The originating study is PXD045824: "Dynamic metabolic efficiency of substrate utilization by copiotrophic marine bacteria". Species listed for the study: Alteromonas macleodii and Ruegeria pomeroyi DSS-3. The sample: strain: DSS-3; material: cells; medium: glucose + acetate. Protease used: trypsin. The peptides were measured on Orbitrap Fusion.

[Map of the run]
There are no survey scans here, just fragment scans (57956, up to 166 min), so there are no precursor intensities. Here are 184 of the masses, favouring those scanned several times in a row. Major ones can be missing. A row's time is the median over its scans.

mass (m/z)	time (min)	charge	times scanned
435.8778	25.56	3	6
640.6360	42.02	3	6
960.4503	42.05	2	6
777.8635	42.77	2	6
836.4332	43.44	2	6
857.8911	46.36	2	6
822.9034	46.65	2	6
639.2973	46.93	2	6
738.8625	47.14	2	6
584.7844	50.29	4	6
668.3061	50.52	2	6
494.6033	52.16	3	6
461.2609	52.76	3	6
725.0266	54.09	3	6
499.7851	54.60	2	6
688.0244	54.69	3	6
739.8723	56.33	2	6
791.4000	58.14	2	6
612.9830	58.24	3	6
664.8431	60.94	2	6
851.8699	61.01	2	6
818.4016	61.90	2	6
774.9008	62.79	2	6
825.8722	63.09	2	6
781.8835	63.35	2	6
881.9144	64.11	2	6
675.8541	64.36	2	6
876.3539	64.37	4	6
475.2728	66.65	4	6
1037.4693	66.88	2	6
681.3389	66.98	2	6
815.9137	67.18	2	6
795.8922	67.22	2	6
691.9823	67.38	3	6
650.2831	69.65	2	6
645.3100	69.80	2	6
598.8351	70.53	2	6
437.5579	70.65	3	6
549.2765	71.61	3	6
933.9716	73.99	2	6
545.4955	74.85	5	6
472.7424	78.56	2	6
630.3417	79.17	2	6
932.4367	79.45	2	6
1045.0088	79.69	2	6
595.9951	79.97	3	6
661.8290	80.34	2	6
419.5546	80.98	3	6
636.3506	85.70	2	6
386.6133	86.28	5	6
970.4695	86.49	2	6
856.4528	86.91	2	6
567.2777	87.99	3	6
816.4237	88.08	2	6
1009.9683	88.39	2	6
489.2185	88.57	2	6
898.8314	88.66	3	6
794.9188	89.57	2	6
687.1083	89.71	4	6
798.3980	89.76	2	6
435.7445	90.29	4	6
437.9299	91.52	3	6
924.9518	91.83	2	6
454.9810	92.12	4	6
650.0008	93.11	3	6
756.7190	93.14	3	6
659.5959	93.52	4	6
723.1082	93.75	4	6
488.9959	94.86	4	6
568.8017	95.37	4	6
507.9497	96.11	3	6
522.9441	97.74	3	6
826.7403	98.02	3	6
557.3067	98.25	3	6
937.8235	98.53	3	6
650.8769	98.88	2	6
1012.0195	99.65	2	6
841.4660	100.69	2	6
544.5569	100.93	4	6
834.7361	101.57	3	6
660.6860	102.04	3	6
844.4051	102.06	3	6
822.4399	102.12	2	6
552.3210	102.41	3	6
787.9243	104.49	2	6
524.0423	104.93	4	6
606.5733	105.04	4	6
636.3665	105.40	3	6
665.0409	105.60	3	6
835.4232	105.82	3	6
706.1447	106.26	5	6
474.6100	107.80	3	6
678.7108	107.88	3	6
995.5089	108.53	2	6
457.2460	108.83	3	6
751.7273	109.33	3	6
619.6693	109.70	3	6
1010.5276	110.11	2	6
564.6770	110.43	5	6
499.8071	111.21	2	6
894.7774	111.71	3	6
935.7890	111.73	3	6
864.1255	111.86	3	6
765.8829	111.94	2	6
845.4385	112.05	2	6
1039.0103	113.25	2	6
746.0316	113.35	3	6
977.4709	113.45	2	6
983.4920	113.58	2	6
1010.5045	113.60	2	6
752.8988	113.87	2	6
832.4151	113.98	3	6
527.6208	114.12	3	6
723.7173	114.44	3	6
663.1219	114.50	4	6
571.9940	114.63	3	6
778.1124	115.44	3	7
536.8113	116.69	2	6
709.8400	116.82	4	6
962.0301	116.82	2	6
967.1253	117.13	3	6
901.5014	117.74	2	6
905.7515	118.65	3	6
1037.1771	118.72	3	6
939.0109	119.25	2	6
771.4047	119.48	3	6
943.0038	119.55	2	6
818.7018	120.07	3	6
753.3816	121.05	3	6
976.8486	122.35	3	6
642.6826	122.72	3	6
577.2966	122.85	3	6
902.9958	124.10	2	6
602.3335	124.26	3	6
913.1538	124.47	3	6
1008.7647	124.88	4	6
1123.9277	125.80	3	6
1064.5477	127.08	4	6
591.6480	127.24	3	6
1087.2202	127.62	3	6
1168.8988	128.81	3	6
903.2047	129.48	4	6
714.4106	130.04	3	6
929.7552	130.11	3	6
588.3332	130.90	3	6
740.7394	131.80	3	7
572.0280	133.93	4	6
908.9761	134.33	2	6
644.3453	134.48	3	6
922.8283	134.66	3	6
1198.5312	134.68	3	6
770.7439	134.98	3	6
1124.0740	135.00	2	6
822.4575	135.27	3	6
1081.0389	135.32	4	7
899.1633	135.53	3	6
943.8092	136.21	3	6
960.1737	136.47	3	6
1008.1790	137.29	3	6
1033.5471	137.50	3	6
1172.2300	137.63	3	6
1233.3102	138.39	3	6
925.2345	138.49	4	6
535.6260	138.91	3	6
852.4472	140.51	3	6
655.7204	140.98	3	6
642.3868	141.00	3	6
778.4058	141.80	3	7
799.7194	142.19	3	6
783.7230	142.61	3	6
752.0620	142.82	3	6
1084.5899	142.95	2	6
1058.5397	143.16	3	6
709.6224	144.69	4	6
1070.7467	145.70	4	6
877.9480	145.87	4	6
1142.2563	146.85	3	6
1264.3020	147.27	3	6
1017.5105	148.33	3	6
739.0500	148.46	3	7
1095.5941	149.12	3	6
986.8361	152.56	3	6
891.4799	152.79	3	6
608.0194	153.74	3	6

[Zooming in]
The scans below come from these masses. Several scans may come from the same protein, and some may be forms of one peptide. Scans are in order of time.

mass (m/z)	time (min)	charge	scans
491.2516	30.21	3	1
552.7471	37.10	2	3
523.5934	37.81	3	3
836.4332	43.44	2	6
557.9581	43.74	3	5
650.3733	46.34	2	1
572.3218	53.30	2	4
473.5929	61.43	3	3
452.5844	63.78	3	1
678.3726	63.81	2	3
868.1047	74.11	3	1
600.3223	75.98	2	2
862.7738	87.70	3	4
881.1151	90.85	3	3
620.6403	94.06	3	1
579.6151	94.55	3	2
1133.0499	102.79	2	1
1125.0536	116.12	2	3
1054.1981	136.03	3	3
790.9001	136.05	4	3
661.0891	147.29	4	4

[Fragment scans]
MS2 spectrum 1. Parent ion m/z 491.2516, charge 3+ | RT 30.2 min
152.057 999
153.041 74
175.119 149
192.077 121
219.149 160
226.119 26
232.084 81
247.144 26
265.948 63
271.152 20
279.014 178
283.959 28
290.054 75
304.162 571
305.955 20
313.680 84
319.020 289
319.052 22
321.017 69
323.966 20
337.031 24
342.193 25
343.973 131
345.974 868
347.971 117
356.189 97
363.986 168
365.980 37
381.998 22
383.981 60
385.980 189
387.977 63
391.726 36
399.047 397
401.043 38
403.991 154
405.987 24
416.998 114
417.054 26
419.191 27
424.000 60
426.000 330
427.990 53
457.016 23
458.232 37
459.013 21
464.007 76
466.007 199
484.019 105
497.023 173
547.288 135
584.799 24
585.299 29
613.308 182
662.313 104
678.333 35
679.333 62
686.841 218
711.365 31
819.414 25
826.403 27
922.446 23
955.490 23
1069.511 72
Candidate peptides:
* VFNRHGVDKDER, probability 99%
Fragment assignments:
  175.119 y1
  219.149 a2
  247.144 b2
  304.162 y2
  356.189 b6^2
  419.191 y3
  458.232 y11^3
  547.288 y4
  584.799 b10^2
  585.299 b10^2 isotope
  613.308 y10^2
  662.313 y5
  678.333 y11-NH3^2
  686.841 y11^2
  711.365 b6

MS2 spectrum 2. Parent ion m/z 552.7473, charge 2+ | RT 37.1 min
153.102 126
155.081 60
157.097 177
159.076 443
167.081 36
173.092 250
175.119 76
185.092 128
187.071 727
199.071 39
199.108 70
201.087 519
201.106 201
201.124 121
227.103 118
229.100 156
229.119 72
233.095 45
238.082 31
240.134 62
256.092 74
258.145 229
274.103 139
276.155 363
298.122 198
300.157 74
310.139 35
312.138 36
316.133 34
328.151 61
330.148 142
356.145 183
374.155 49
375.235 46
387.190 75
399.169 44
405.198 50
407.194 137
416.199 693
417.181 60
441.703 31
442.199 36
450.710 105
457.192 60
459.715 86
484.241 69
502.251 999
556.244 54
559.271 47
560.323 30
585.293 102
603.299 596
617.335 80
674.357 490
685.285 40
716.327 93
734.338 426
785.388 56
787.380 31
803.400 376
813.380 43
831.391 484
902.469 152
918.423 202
Candidate peptides:
* GESPMTPEEK, probability 99%
Fragment assignments:
  157.097 internal-SP-CO
  159.076 a2
  167.081 internal-SP-H2O
  185.092 internal-SP
  187.071 b2
  199.108 internal-TP
  201.106 internal-PM-CO
  227.103 internal-PE
  229.100 internal-PM
  233.095 internal-MT
  256.092 b3-H2O
  258.145 y2-H2O
  274.103 b3
  276.155 y2
  298.122 internal-SPM-H2O
  310.139 internal-TPE-H2O
  312.138 internal-PMT-H2O
  316.133 internal-SPM
  328.151 internal-TPE
  330.148 internal-PMT
  356.145 internal-PEE
  387.190 y3-H2O
  405.198 y3
  407.194 y7-H2O^2
  416.199 y7^2
  417.181 internal-SPMT
  450.710 y8-H2O^2
  457.192 internal-TPEE
  459.715 y8^2
  484.241 y4-H2O
  502.251 y4
  556.244 internal-PMTPE
  585.293 y5-H2O
  603.299 y5
  685.285 internal-PMTPEE
  716.327 y6-H2O
  734.338 y6
  813.380 y7-H2O
  831.391 y7
  918.423 y8

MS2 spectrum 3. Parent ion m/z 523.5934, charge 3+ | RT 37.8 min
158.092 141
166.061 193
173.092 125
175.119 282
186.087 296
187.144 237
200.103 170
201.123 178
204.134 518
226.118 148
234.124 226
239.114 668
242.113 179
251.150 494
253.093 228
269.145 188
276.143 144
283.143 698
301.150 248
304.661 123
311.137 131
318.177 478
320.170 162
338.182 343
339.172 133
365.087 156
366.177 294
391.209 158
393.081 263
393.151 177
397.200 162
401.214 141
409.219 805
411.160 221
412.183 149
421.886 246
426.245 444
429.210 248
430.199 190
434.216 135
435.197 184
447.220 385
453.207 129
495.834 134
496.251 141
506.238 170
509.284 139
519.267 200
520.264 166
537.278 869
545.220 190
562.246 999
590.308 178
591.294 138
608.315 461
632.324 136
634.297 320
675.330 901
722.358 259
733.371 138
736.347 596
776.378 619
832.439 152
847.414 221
Candidate peptides:
* HTVAQANATLDENGK, probability 99%
Fragment assignments:
  158.092 internal-AN-CO
  173.092 internal-AT
  186.087 internal-AN
  200.103 internal-AQ
  201.123 internal-TV
  204.134 y2
  239.114 b2
  269.145 b5^2
  301.150 y3-NH3
  304.661 b6^2
  318.177 y3
  320.170 b3-H2O
  338.182 b3
  391.209 b4-H2O
  397.200 b8^2
  409.219 b4
  429.210 y4-H2O
  447.220 y4
  509.284 a5
  519.267 b5-H2O
  537.278 b5
  545.220 y5-NH3
  562.246 y5
  590.308 b6-H2O
  591.294 b6-NH3
  608.315 b6
  675.330 y6
  722.358 b7
  776.378 y7
  847.414 y8

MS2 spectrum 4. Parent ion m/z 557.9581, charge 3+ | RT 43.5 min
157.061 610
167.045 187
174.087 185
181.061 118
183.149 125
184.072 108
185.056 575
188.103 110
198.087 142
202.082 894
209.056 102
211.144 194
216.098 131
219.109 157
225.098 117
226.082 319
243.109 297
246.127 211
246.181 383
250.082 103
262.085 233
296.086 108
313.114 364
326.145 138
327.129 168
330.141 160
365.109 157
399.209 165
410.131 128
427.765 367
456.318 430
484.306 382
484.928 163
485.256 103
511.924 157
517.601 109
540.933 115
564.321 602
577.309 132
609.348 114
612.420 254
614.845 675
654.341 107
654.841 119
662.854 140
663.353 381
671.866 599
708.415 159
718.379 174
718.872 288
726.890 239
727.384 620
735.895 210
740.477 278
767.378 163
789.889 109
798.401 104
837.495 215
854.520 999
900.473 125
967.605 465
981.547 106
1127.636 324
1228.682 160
Candidate peptides:
* SNQNTC[Carbamidomethyl]INQRPLVK, probability 99%
Fragment assignments:
  174.087 a2
  183.149 internal-PL-CO
  184.072 b2-H2O
  185.056 b2-NH3
  188.103 internal-NT-CO
  198.087 internal-NT-H2O
  202.082 b2
  211.144 internal-PL
  216.098 internal-NT
  243.109 internal-NQ
  246.181 y2
  262.085 internal-TC[Carbamidomethyl]
  313.114 b3-NH3
  330.141 b3
  399.209 internal-NQR
  427.765 y7^2
  456.318 y4
  484.306 y8^2
  564.321 y9^2
  612.420 y5
  614.845 y10^2
  663.353 y11-NH3^2
  671.866 y11^2
  726.890 y12-H2O^2
  727.384 y12-NH3^2
  735.895 y12^2
  740.477 y6
  837.495 y7-NH3
  854.520 y7
  967.605 y8
  1127.636 y9
  1228.682 y10

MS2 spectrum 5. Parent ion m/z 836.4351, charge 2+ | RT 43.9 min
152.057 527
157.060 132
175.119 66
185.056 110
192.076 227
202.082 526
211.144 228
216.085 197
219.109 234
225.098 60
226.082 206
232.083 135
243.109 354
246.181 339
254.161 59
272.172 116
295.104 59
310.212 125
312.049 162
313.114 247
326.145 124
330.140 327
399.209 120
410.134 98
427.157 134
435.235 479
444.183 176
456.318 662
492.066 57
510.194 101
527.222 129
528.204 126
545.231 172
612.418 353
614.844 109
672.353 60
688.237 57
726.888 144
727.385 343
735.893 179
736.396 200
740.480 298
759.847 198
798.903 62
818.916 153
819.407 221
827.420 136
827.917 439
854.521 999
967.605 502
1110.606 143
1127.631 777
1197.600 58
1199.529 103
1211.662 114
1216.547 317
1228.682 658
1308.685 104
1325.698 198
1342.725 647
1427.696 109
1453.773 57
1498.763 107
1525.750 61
Same neutral mass as scan 4, at another charge and at about the same time. Recurring here: scan 4's y5, y6, y7, y8, y9, y10, y10^2 and y12^2.
Candidate peptides:
* SNQNTC[Carbamidomethyl]INQRPLVK, probability 99%
Fragment assignments:
  185.056 b2-NH3
  202.082 b2
  211.144 internal-PL
  243.109 internal-NQ
  246.181 y2
  254.161 internal-RP
  310.212 internal-PLV
  313.114 b3-NH3
  330.140 b3
  399.209 internal-NQR
  427.157 b4-NH3
  444.183 b4
  456.318 y4
  527.222 b5-H2O
  528.204 b5-NH3
  545.231 b5
  612.418 y5
  614.844 y10^2
  688.237 b6-NH3
  726.888 y12-H2O^2
  727.385 y12-NH3^2
  735.893 y12^2
  736.396 y12^2 isotope
  740.480 y6
  827.420 precursor-H2O^2
  827.917 precursor-NH3^2
  854.521 y7
  967.605 y8
  1110.606 y9-NH3
  1127.631 y9
  1199.529 b10-NH3
  1211.662 y10-NH3
  1216.547 b10
  1228.682 y10
  1325.698 y11-NH3
  1342.725 y11
  1525.750 b13

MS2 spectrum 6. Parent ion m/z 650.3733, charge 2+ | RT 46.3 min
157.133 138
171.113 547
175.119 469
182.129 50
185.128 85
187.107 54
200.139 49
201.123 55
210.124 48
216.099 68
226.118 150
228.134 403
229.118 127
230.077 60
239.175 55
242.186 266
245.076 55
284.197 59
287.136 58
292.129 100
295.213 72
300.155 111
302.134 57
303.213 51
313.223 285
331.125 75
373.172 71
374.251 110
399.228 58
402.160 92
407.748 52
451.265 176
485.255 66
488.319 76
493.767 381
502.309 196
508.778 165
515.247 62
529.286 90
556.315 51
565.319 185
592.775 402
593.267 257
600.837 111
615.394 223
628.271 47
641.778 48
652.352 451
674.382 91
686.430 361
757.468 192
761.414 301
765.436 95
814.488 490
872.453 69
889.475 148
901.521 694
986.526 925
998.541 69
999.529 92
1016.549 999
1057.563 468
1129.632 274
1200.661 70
Candidate peptides:
* VAIDSGAAIQAKR, probability 99%
Fragment assignments:
  157.133 internal-AI-CO
  171.113 b2
  175.119 y1
  185.128 internal-AI
  200.139 internal-AK
  201.123 internal-ID-CO
  216.099 internal-SGA
  229.118 internal-ID
  284.197 b3
  287.136 internal-SGAA
  300.155 internal-AID
  303.213 y2
  331.125 internal-DSGA
  373.172 internal-IDSG
  374.251 y3
  399.228 b4
  407.748 y8^2
  451.265 y9^2
  502.309 y4
  508.778 y10^2
  556.315 y11-H2O^2
  565.319 y11^2
  600.837 y12^2
  615.394 y5
  686.430 y6
  757.468 y7
  814.488 y8
  901.521 y9
  998.541 y10-H2O
  999.529 y10-NH3
  1016.549 y10
  1129.632 y11
  1200.661 y12

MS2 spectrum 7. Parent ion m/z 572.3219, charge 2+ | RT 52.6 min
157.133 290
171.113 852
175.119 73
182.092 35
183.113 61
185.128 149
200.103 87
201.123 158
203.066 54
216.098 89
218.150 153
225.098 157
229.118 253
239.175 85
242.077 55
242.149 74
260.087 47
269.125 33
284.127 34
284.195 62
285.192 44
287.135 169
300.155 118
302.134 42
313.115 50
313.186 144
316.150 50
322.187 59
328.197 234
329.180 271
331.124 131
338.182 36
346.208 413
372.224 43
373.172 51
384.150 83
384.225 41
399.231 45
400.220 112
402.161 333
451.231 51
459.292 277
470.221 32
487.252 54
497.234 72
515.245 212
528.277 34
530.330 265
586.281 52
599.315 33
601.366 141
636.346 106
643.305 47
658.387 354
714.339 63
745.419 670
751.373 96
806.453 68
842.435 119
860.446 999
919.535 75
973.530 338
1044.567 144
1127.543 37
Against scan 6, the neutral mass is about 156.10 Da lighter. The peaks in common include that scan's b2 and b3. Shifted by that mass: that scan's y3 to 218.150 (y2 here), y4 to 346.208 (y3 here), y5 to 459.292 (y4 here), y6 to 530.330 (y5 here), y7 to 601.366 (y6 here).
Candidate peptides:
* VAIDSGAAIQAK, probability 99%
Fragment assignments:
  157.133 internal-AI-CO
  171.113 b2
  185.128 internal-AI
  200.103 internal-QA
  201.123 y2-NH3
  203.066 internal-DS
  216.098 internal-SGA
  218.150 y2
  229.118 internal-ID
  242.077 internal-DSG-H2O
  242.149 internal-IQ
  260.087 internal-DSG
  284.195 b3
  287.135 internal-SGAA
  300.155 internal-AID
  313.186 internal-AIQ
  316.150 internal-IDS
  328.197 y3-H2O
  329.180 y3-NH3
  331.124 internal-DSGA
  346.208 y3
  373.172 internal-IDSG
  384.225 internal-AAIQ
  459.292 y4
  530.330 y5
  601.366 y6
  658.387 y7
  745.419 y8
  842.435 y9-H2O
  860.446 y9
  973.530 y10
  1044.567 y11

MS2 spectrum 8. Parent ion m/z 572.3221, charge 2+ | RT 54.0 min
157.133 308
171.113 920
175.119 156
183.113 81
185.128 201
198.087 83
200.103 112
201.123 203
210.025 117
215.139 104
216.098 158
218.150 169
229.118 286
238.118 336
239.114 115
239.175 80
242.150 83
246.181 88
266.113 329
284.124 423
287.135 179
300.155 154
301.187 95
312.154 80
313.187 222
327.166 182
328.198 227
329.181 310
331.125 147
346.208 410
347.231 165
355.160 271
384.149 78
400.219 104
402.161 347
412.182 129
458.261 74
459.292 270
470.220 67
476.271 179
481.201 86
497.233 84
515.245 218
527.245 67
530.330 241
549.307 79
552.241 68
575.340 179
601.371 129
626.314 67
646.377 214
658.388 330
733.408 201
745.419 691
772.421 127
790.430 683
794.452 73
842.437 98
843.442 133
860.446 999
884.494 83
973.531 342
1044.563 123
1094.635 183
Same precursor as scan 7. Shared peaks include that scan's y4, y5, y6, y7, y8, y9, y10 and y11.
Candidate peptides:
* VAIDSGAAIQAK, probability 99%
Fragment assignments:
  171.113 b2
  198.087 internal-SGA-H2O
  200.103 internal-GAA
  201.123 y2-NH3
  216.098 internal-SGA
  218.150 y2
  287.135 internal-SGAA
  300.155 internal-AID
  301.187 y6^2
  313.187 internal-AIQ
  328.198 y3-H2O
  329.181 y3-NH3
  331.125 internal-DSGA
  346.208 y3
  459.292 y4
  530.330 y5
  601.371 y6
  658.388 y7
  745.419 y8
  842.437 y9-H2O
  860.446 y9
  973.531 y10
  1044.563 y11

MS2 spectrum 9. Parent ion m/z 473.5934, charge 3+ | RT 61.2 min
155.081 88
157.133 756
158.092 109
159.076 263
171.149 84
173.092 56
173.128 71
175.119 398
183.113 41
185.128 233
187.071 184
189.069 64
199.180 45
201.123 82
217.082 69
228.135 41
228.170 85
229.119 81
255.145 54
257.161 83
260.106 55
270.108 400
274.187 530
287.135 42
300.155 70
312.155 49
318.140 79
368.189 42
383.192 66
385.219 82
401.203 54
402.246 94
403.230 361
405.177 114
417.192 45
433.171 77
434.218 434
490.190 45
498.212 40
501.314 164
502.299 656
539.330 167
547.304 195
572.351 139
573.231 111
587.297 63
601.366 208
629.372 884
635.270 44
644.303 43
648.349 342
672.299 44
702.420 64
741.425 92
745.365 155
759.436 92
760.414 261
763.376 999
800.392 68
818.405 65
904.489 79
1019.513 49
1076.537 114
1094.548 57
Candidate peptides:
* VKPGDYGTVVEVR, probability 99%
Fragment assignments:
  158.092 y1-NH3
  175.119 y1
  183.113 b4-NH3^2
  228.170 b2
  257.161 y2-NH3
  270.108 internal-PGD
  274.187 y2
  385.219 y3-H2O
  403.230 y3
  433.171 internal-PGDY
  490.190 internal-PGDYG
  502.299 y4
  587.297 y11-H2O^2
  601.366 y5
  702.420 y6
  741.425 y7-H2O
  759.436 y7
  800.392 b8-H2O
  818.405 b8
  904.489 y8-H2O
  1019.513 y9-H2O
  1076.537 y10-H2O
  1094.548 y10

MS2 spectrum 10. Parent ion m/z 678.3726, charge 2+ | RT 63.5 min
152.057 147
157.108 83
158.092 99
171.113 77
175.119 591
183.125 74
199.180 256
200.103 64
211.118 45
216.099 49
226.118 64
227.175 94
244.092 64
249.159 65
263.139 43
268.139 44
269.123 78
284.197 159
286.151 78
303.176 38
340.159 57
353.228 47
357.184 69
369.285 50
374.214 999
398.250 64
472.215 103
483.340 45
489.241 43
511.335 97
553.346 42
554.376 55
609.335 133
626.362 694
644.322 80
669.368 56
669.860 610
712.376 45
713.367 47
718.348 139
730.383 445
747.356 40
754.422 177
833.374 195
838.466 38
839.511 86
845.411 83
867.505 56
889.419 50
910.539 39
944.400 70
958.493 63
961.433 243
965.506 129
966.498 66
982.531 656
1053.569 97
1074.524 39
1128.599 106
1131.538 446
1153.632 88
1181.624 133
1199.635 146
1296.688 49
Candidate peptides:
* RAGIIDQIDAQR, probability 99%
Fragment assignments:
  157.108 y1-H2O
  158.092 y1-NH3
  171.113 internal-GI
  175.119 y1
  199.180 internal-II-CO
  200.103 internal-AQ
  211.118 b2-NH3
  216.099 internal-DQ-CO
  227.175 internal-II
  244.092 internal-DQ
  268.139 b3-NH3
  284.197 internal-GII
  286.151 y2-NH3
  303.176 y2
  357.184 y3-NH3
  374.214 y3
  398.250 b4
  472.215 y4-NH3
  483.340 a5
  489.241 y4
  511.335 b5
  609.335 b6-NH3
  626.362 b6
  669.368 precursor-H2O^2
  669.860 precursor-NH3^2
  712.376 y6-H2O
  730.383 y6
  754.422 b7
  839.511 a8
  845.411 y7
  867.505 b8
  958.493 y8
  965.506 b9-NH3
  982.531 b9
  1053.569 b10
  1128.599 y10
  1153.632 a11
  1181.624 b11
  1199.635 y11

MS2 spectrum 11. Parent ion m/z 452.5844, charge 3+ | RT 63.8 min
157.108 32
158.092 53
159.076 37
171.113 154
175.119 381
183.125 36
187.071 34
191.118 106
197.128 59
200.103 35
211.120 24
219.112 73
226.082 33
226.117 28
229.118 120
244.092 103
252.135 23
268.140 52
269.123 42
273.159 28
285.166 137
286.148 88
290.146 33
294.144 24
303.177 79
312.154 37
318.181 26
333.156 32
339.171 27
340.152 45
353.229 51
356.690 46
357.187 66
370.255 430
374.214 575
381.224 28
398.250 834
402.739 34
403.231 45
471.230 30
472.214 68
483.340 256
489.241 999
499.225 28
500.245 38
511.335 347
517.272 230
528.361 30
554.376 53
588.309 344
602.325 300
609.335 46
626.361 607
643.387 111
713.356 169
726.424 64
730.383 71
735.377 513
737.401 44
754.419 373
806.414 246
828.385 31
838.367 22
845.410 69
The same neutral mass as scan 10, at another charge and at about the same time. Recurring here: that scan's b6, b7, y1, y2, y3, y4, y6 and y7.
Candidate peptides:
* RAGIIDQIDAQR, probability 99%
Fragment assignments:
  157.108 y1-H2O
  158.092 y1-NH3
  159.076 internal-DA-CO
  171.113 internal-GI
  175.119 y1
  187.071 internal-DA
  191.118 b4-NH3^2
  200.103 internal-AQ
  211.120 b2-NH3
  229.118 internal-ID
  244.092 internal-DQ
  268.140 b3-NH3
  285.166 b3
  286.148 y2-NH3
  303.177 y2
  356.690 y6-H2O^2
  357.187 y3-NH3
  370.255 a4
  374.214 y3
  381.224 b4-NH3
  398.250 b4
  471.230 y4-H2O
  472.214 y4-NH3
  483.340 a5
  489.241 y4
  511.335 b5
  602.325 y5
  609.335 b6-NH3
  626.361 b6
  713.356 y6-NH3
  726.424 a7
  730.383 y6
  754.419 b7
  828.385 y7-NH3
  845.410 y7

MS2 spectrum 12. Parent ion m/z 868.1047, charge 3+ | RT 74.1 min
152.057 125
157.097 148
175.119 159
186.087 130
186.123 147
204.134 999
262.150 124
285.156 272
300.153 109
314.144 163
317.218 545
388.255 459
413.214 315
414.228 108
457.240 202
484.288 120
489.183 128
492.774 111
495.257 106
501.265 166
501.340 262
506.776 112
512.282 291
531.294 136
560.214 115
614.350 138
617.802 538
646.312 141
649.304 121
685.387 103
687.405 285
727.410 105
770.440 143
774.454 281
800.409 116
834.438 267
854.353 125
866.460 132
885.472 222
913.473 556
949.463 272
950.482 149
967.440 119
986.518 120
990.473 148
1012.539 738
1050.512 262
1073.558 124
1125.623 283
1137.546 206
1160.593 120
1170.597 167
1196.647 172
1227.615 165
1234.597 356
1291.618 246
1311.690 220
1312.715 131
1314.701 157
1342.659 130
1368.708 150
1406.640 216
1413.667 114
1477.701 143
Candidate peptides:
* VGQQVSKGEVIADGPSTDM[Oxidation]GELALGK, probability 99%
Fragment assignments:
  157.097 b2
  186.087 internal-GQ
  186.123 y2-H2O
  204.134 y2
  285.156 b3
  300.153 internal-IAD
  314.144 internal-GQQ
  317.218 y3
  388.255 y4
  413.214 b4
  457.240 b9^2
  484.288 a5
  495.257 b5-NH3
  501.340 y5
  506.776 b10^2
  512.282 b5
  617.802 y12^2
  646.312 y13^2
  687.405 y7
  727.410 b7
  770.440 y8-CH4SO
  834.438 y8
  885.472 a9
  913.473 b9
  949.463 y9
  986.518 y10-CH4SO
  1012.539 b10
  1050.512 y10
  1125.623 b11
  1137.546 y11
  1170.597 y12-CH4SO
  1227.615 y13-CH4SO
  1234.597 y12
  1291.618 y13
  1311.690 b13
  1368.708 b14
  1406.640 y14

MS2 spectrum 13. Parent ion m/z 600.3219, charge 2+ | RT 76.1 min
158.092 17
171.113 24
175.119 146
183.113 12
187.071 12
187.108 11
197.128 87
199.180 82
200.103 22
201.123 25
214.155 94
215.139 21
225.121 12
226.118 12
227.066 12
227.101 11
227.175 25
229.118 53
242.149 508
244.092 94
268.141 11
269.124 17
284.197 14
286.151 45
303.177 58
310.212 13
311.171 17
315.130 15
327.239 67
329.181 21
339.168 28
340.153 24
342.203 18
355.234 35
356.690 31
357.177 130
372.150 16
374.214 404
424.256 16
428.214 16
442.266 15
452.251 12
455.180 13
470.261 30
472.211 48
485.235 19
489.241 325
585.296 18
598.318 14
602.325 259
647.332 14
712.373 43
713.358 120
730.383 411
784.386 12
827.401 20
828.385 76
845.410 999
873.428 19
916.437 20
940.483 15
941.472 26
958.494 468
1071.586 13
Relative to scan 10, the neutral mass is about 156.10 Da lighter. Shared peaks include that scan's y1, y2, y3, y4, y6, y7 and y8. Shifted by that mass: scan 10's b4 to 242.149 (b3 here), b5 to 355.234 (b4 here), b6 to 470.261 (b5 here), b7 to 598.318 (b6 here).
Candidate peptides:
* AGIIDQIDAQR, probability 99%
Fragment assignments:
  158.092 y1-NH3
  171.113 internal-GI
  175.119 y1
  187.071 internal-DA
  199.180 internal-II-CO
  200.103 internal-AQ
  201.123 internal-ID-CO
  214.155 a3
  227.175 internal-II
  229.118 internal-ID
  242.149 b3
  244.092 internal-DQ
  284.197 internal-GII
  286.151 y2-NH3
  303.177 y2
  315.130 internal-DAQ
  327.239 a4
  342.203 internal-IID
  355.234 b4
  356.690 y6-H2O^2
  357.177 internal-IDQ
  374.214 y3
  428.214 internal-QIDA
  442.266 a5
  452.251 b5-H2O
  470.261 b5
  472.211 y4-NH3
  489.241 y4
  585.296 y5-NH3
  598.318 b6
  602.325 y5
  712.373 y6-H2O
  713.358 y6-NH3
  730.383 y6
  827.401 y7-H2O
  828.385 y7-NH3
  845.410 y7
  940.483 y8-H2O
  941.472 y8-NH3
  958.494 y8
  1071.586 y9

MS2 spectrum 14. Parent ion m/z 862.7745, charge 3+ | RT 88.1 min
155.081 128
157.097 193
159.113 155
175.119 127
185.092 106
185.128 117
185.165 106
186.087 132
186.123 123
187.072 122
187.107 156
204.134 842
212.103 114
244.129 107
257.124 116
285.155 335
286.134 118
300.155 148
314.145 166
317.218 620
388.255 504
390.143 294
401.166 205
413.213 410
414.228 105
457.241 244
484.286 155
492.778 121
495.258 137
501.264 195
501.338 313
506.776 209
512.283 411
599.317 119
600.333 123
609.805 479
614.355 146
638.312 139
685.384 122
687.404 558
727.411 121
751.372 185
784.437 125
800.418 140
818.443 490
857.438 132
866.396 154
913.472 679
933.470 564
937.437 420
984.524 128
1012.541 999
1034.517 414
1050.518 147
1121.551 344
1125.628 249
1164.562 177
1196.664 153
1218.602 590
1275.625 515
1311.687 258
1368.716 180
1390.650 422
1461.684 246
Against scan 12, this peptide measures about 15.99 Da lighter. Recurring here: that scan's b11, b13, b14, y2, y3, y4, y5 and y7. Moved by the same mass: scan 12's y8 to 818.443, y9 to 933.470, y10 to 1034.517, y11 to 1121.551, y12 to 1218.602.
Candidate peptides:
* VGQQVSKGEVIADGPSTDMGELALGK, probability 99%
Fragment assignments:
  155.081 internal-GP
  157.097 b2
  159.113 y3^2
  185.092 internal-PS
  185.128 internal-IA
  186.087 internal-GQ
  186.123 y2-H2O
  187.072 internal-GE
  187.107 y2-NH3
  204.134 y2
  257.124 internal-QQ
  285.155 b3
  300.155 internal-IAD
  314.145 internal-GQQ
  317.218 y3
  388.255 y4
  401.166 internal-PSTD
  413.213 b4
  457.241 b9^2
  484.286 a5
  495.258 b5-NH3
  501.338 y5
  506.776 b10^2
  512.283 b5
  599.317 b6
  609.805 y12^2
  638.312 y13^2
  687.404 y7
  727.411 b7
  784.437 b8
  818.443 y8
  913.472 b9
  933.470 y9
  1012.541 b10
  1034.517 y10
  1121.551 y11
  1125.628 b11
  1196.664 b12
  1218.602 y12
  1275.625 y13
  1311.687 b13
  1368.716 b14
  1390.650 y14
  1461.684 y15
Likely co-fragmented peptide: SVGADMNIADAQEFTR (2+), giving y1 175.119, b3 244.129, y6 751.372, y7 866.396, y8 937.437, y9 1050.518, y10 1164.562

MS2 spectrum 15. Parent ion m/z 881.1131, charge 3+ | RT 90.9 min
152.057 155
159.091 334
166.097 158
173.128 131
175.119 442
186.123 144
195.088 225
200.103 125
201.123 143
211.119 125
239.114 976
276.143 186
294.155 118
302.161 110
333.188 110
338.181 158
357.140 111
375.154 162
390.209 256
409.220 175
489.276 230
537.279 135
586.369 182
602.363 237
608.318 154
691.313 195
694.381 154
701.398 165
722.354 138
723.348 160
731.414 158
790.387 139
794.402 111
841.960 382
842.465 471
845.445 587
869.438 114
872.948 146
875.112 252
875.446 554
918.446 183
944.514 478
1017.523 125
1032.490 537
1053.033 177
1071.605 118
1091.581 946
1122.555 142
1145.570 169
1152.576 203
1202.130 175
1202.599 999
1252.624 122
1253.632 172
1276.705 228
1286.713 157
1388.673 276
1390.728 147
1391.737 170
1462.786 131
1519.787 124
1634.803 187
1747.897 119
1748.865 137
Compared with scan 3, this peptide measures about 1072.56 Da heavier. Recurring here: scan 3's b2, b3, b4, b5, b6 and b7. Moved by the same mass: that scan's y2 to 1276.705 (y11 here), y3 to 1390.728 (y12 here), y4 to 1519.787 (y13 here), y5 to 1634.803 (y14 here), y6 to 1747.897 (y15 here).
Candidate peptides:
* HTVAQANATLDENGKFVNELVNTR, probability 99%
Fragment assignments:
  173.128 internal-TV-CO
  175.119 y1
  186.123 internal-GK
  200.103 internal-AQ
  201.123 internal-TV
  211.119 a2
  239.114 b2
  338.181 b3
  390.209 y3
  409.220 b4
  489.276 y4
  537.279 b5
  602.363 y5
  608.318 b6
  722.354 b7
  731.414 y6
  845.445 y7
  875.112 precursor-H2O^3
  875.446 precursor-NH3^3
  944.514 y8
  1017.523 y18^2
  1053.033 y19^2
  1091.581 y9
  1122.555 b11
  1152.576 y21^2
  1202.130 y22^2
  1252.624 y23^2
  1276.705 y11
  1390.728 y12
  1391.737 y12 isotope
  1519.787 y13
  1634.803 y14
  1747.897 y15

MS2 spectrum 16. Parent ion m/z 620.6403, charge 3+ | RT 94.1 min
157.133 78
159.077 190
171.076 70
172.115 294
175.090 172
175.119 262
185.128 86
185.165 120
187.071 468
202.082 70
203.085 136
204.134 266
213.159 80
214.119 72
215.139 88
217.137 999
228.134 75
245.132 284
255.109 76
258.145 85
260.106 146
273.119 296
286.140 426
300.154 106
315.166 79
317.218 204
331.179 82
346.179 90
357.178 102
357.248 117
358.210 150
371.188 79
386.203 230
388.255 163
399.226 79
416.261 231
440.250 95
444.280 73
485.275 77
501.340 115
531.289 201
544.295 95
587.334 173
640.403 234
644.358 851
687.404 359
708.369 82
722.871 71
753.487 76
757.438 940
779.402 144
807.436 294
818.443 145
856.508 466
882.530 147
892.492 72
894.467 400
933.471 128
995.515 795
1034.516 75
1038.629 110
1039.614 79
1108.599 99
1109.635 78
Relative to scan 14, the neutral mass is about 726.40 Da lighter. Shared peaks include scan 14's y2, y3, y4, y5, y7, y8, y9 and y10. Shifted by that mass: scan 14's b9 to 187.071 (b2 here), b10 to 286.140 (b3 here), b11 to 399.226 (b4 here).
Candidate peptides:
* GEVIADGPSTDMGELALGK, probability 99%
Fragment assignments:
  159.077 a2
  187.071 b2
  204.134 y2
  258.145 a3
  286.140 b3
  300.154 internal-IAD
  317.218 y3
  357.178 internal-IADG
  388.255 y4
  399.226 b4
  501.340 y5
  687.404 y7
  818.443 y8
  933.471 y9
  1034.516 y10
Likely co-fragmented peptide: ASNLVLGPMLAR (2+), giving y1 175.119, b3 273.119, b4 386.203, b5 485.275, y5 587.334, y6 644.358, y7 757.438, y8 856.508

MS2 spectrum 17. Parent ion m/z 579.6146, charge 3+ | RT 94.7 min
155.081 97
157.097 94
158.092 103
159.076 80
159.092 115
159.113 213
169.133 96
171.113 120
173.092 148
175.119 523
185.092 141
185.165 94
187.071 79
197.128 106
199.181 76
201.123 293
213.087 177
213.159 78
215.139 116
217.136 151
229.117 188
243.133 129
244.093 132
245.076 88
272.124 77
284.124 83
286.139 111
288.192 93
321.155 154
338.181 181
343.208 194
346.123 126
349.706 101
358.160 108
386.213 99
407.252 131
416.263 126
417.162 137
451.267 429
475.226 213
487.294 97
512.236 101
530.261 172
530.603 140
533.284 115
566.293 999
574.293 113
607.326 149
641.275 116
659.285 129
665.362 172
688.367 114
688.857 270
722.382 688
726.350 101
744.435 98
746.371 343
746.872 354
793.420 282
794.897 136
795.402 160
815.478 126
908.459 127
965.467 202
Candidate peptides:
* ATEDLELGDAGVDIYR, probability 99%
Fragment assignments:
  155.081 b2-H2O
  157.097 internal-GV
  158.092 y1-NH3
  159.076 internal-DA-CO
  171.113 internal-LG
  173.092 b2
  175.119 y1
  187.071 internal-DA
  201.123 internal-DL-CO
  215.139 internal-LE-CO
  229.117 internal-DL
  243.133 internal-LE
  244.093 internal-GDA
  245.076 internal-ED
  272.124 internal-GVD
  284.124 b3-H2O
  286.139 internal-LGD
  321.155 y2-NH3
  338.181 y2
  346.123 internal-TED
  358.160 internal-EDL
  417.162 b4
  451.267 y3
  512.236 b5-H2O
  566.293 y4
  641.275 b6-H2O
  659.285 b6
  665.362 y5
  722.382 y6
  793.420 y7
  965.467 y9

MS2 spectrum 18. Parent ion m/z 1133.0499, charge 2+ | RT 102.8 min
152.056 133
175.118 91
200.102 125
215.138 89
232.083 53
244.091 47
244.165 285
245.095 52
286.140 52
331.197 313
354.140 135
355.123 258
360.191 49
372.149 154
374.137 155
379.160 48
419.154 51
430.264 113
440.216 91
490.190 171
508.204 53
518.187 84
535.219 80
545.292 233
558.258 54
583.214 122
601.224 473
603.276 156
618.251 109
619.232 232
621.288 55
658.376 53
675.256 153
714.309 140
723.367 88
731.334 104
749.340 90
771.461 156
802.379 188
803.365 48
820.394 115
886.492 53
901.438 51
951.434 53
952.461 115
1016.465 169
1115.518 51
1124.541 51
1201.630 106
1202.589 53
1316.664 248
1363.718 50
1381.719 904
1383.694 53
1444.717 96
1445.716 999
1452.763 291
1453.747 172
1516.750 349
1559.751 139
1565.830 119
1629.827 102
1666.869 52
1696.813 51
Candidate peptides:
* QAGDYTLAPM[Oxidation]ESVDLIDVSPK, probability 99%
Fragment assignments:
  200.102 b2
  215.138 internal-TL
  244.091 internal-AGD
  244.165 y2
  245.095 internal-PM[Oxidation]
  331.197 y3
  354.140 b4-H2O
  355.123 b4-NH3
  372.149 b4
  374.137 internal-PM[Oxidation]E
  430.264 y4
  518.187 b5-NH3
  535.219 b5
  545.292 y5
  618.251 b6-H2O
  619.232 b6-NH3
  658.376 y6
  723.367 y13^2
  731.334 b7-H2O
  749.340 b7
  771.461 y7
  802.379 b8-H2O
  803.365 b8-NH3
  886.492 y8
  1124.541 precursor-NH3^2
  1201.630 y11
  1381.719 y13-CH4SO
  1445.716 y13
  1452.763 y14-CH4SO
  1516.750 y14
  1565.830 y15-CH4SO
  1629.827 y15

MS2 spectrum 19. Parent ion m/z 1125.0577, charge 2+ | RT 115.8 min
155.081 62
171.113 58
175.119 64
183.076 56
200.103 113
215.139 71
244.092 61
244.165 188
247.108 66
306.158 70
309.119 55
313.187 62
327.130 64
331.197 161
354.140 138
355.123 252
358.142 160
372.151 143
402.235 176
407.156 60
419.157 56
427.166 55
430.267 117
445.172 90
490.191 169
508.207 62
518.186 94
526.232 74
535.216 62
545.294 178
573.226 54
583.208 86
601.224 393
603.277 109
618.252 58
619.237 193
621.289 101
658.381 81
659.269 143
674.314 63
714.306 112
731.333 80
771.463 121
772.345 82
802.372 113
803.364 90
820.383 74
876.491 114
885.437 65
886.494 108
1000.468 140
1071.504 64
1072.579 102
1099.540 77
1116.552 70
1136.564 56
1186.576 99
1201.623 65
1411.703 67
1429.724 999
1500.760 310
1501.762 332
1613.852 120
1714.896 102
Against scan 18, the neutral mass is about 15.98 Da lighter. The peaks in common include that scan's y2, y3, y4, y5, y6, y7, y8 and y11. Shifted by that mass: that scan's y13 to 1429.724, y14 to 1500.760, y15 to 1613.852.
Candidate peptides:
* QAGDYTLAPMESVDLIDVSPK, probability 99%
Fragment assignments:
  183.076 b2-NH3
  200.103 b2
  215.139 internal-TL
  244.092 internal-AGD
  244.165 y2
  313.187 y3-H2O
  331.197 y3
  354.140 b4-H2O
  355.123 b4-NH3
  358.142 internal-PME
  372.151 b4
  407.156 internal-AGDY
  430.267 y4
  445.172 internal-PMES
  518.186 b5-NH3
  535.216 b5
  545.294 y5
  618.252 b6-H2O
  619.237 b6-NH3
  658.381 y6
  659.269 internal-PMESVD
  731.333 b7-H2O
  771.463 y7
  802.372 b8-H2O
  803.364 b8-NH3
  820.383 b8
  886.494 y8
  1072.579 y10
  1116.552 precursor-NH3^2
  1201.623 y11
  1411.703 y13-H2O
  1429.724 y13
  1500.760 y14
  1501.762 y14 isotope
  1613.852 y15
  1714.896 y16

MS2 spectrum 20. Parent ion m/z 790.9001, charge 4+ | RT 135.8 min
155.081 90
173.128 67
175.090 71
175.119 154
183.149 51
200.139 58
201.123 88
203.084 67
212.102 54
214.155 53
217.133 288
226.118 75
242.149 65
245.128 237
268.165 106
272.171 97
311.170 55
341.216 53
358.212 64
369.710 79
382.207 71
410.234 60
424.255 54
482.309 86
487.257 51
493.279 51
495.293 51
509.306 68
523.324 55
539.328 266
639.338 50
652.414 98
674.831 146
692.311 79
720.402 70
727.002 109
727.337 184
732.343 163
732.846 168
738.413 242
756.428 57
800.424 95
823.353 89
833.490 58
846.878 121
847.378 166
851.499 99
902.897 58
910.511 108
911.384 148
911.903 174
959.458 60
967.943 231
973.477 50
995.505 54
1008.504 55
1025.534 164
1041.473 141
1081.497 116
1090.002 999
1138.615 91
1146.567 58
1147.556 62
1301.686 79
Candidate peptides:
* QLVSVAASLIPFLENDDANRALMGSNMQR, probability 90%
Fragment assignments:
  173.128 internal-SL-CO
  175.119 y1
  201.123 internal-SL
  214.155 a2
  217.133 internal-PF-CO
  242.149 b2
  245.128 internal-PF
  341.216 b3
  358.212 internal-IPF
  410.234 b4-H2O
  487.257 internal-PFLE
  509.306 b5-H2O
  674.831 y12^2
  692.311 y6
  727.002 y19^3
  727.337 y19^3 isotope
  732.343 y13^2
  732.846 y13^2 isotope
  738.413 b8-H2O
  756.428 b8
  823.353 y7
  846.878 y15^2
  847.378 y15^2 isotope
  851.499 b9-H2O
  967.943 y17^2
  1041.473 y18^2
  1081.497 y19-NH3^2
  1090.002 y19^2

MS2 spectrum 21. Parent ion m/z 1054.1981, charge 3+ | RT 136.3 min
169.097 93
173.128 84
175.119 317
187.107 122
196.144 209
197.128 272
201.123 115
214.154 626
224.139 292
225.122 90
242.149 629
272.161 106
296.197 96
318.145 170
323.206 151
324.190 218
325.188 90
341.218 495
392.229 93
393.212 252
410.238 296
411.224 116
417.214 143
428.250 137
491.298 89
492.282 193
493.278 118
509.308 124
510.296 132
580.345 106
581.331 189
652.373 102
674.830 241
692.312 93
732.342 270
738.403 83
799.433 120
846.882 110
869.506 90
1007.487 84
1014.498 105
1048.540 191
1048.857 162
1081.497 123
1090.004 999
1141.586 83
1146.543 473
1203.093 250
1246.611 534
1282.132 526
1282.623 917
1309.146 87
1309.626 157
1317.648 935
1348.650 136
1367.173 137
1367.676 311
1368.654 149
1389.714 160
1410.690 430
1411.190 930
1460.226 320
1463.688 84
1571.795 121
Same neutral mass as scan 20, in a different charge state. The peaks in common include that scan's b2, b3, y1, y6, y12^2, y13^2, y15^2 and y19^2.
Candidate peptides:
* QLVSVAASLIPFLENDDANRALMGSNMQR, probability 99%
Fragment assignments:
  169.097 internal-VS-H2O
  173.128 internal-SL-CO
  175.119 y1
  187.107 internal-VS
  201.123 internal-SL
  214.154 a2
  224.139 b2-H2O
  225.122 b2-NH3
  242.149 b2
  272.161 internal-ASL
  318.145 y5^2
  323.206 b3-H2O
  324.190 b3-NH3
  341.218 b3
  410.238 b4-H2O
  411.224 b4-NH3
  428.250 b4
  509.308 b5-H2O
  510.296 b5-NH3
  580.345 b6-H2O
  581.331 b6-NH3
  652.373 b7-NH3
  674.830 y12^2
  692.312 y6
  732.342 y13^2
  846.882 y15^2
  869.506 b9
  1007.487 y9
  1081.497 y19-NH3^2
  1090.004 y19^2
  1146.543 y20^2
  1203.093 y21^2
  1246.611 y22^2
  1282.132 y23^2
  1282.623 y23^2 isotope
  1317.648 y24^2
  1348.650 y12
  1367.173 y25^2
  1367.676 y25^2 isotope
  1410.690 y26^2
  1411.190 y26^2 isotope
  1460.226 y27^2
  1463.688 y13

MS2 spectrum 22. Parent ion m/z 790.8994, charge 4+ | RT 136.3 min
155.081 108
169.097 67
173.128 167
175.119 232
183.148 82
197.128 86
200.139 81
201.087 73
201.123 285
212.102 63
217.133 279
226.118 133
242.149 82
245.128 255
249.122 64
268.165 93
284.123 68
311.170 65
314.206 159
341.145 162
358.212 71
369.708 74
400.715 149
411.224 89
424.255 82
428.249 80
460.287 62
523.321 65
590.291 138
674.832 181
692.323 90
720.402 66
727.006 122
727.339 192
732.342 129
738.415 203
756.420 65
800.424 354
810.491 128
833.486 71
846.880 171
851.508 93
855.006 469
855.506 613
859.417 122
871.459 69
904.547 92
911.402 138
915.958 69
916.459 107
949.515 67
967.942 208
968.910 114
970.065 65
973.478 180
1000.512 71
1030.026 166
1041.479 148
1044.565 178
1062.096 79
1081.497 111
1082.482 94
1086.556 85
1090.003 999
Same precursor as scan 20. Shared peaks include scan 20's y1, y12^2, y13^2, y15^2, y17^2, y18^2, y19^2 and y19^3.
Candidate peptides:
* QLVSVAASLIPFLENDDANRALMGSNMQR, probability 90%
Fragment assignments:
  175.119 y1
  242.149 b2
  314.206 internal-SLI
  358.212 internal-IPF
  411.224 b4-NH3
  428.249 b4
  674.832 y12^2
  727.006 y19^3
  727.339 y19^3 isotope
  732.342 y13^2
  738.415 b8-H2O
  756.420 b8
  846.880 y15^2
  911.402 y16^2
  967.942 y17^2
  1041.479 y18^2
  1081.497 y19-NH3^2
  1090.003 y19^2

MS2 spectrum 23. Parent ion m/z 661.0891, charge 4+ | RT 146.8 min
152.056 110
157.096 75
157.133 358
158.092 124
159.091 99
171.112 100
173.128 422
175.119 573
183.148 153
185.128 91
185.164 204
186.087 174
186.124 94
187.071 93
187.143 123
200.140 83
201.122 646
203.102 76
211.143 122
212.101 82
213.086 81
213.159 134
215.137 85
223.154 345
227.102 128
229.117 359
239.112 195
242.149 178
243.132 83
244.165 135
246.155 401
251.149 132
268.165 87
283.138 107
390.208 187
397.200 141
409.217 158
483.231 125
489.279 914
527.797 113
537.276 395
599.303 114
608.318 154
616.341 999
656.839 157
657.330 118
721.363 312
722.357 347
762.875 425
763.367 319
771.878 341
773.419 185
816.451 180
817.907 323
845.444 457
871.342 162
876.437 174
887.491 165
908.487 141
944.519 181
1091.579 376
The same neutral mass as scan 15, in a different charge state, but 56 min later. Recurring here: that scan's b6, b7, y1, y3, y4, y7, y8 and y9.
Candidate peptides:
* HTVAQANATLDENGKFVNELVNTR, probability 99%
Fragment assignments:
  158.092 y1-NH3
  175.119 y1
  239.112 b2
  390.208 y3
  397.200 b8^2
  409.217 b4
  489.279 y4
  537.276 b5
  608.318 b6
  722.357 b7
  817.907 y14^2
  845.444 y7
  944.519 y8
  1091.579 y9

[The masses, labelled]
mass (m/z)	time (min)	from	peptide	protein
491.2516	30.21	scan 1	VFNRHGVDKDER	rpoB
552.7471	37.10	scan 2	GESPMTPEEK	rpoB
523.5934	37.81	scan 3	HTVAQANATLDENGK	rpoB
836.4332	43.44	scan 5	SNQNTC[Carbamidomethyl]INQRPLVK	rpoB
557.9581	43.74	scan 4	SNQNTC[Carbamidomethyl]INQRPLVK	rpoB
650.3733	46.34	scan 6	VAIDSGAAIQAKR	rpoB
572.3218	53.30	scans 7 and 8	VAIDSGAAIQAK	rpoB
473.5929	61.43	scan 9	VKPGDYGTVVEVR	rpoB
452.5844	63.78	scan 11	RAGIIDQIDAQR	rpoB
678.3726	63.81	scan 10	RAGIIDQIDAQR	rpoB
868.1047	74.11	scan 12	VGQQVSKGEVIADGPSTDM[Oxidation]GELALGK	rpoB
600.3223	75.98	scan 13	AGIIDQIDAQR	rpoB
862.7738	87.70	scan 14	VGQQVSKGEVIADGPSTDMGELALGK	rpoB
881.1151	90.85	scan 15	HTVAQANATLDENGKFVNELVNTR	rpoB
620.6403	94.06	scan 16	GEVIADGPSTDMGELALGK	rpoB
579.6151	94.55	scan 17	ATEDLELGDAGVDIYR	rpoB
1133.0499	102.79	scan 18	QAGDYTLAPM[Oxidation]ESVDLIDVSPK	rpoB
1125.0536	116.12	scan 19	QAGDYTLAPMESVDLIDVSPK	rpoB
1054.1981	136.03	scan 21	QLVSVAASLIPFLENDDANRALMGSNMQR	rpoB
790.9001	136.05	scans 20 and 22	QLVSVAASLIPFLENDDANRALMGSNMQR	rpoB
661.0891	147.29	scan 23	HTVAQANATLDENGKFVNELVNTR	rpoB

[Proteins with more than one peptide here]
- Scans 1, 2, 3, 4, 5, 6, 7, 8, 9, 10, 11, 12, 13, 14, 15, 16, 17, 18, 19, 20, 21, 22 and 23: 15 peptides of DNA-directed RNA polymerase subunit beta (rpoB, Q5LMQ5). These scans cover residues 634-707, 728-751, 756-771, 778-817, 910-919 and 939-963 of its 1378 residues.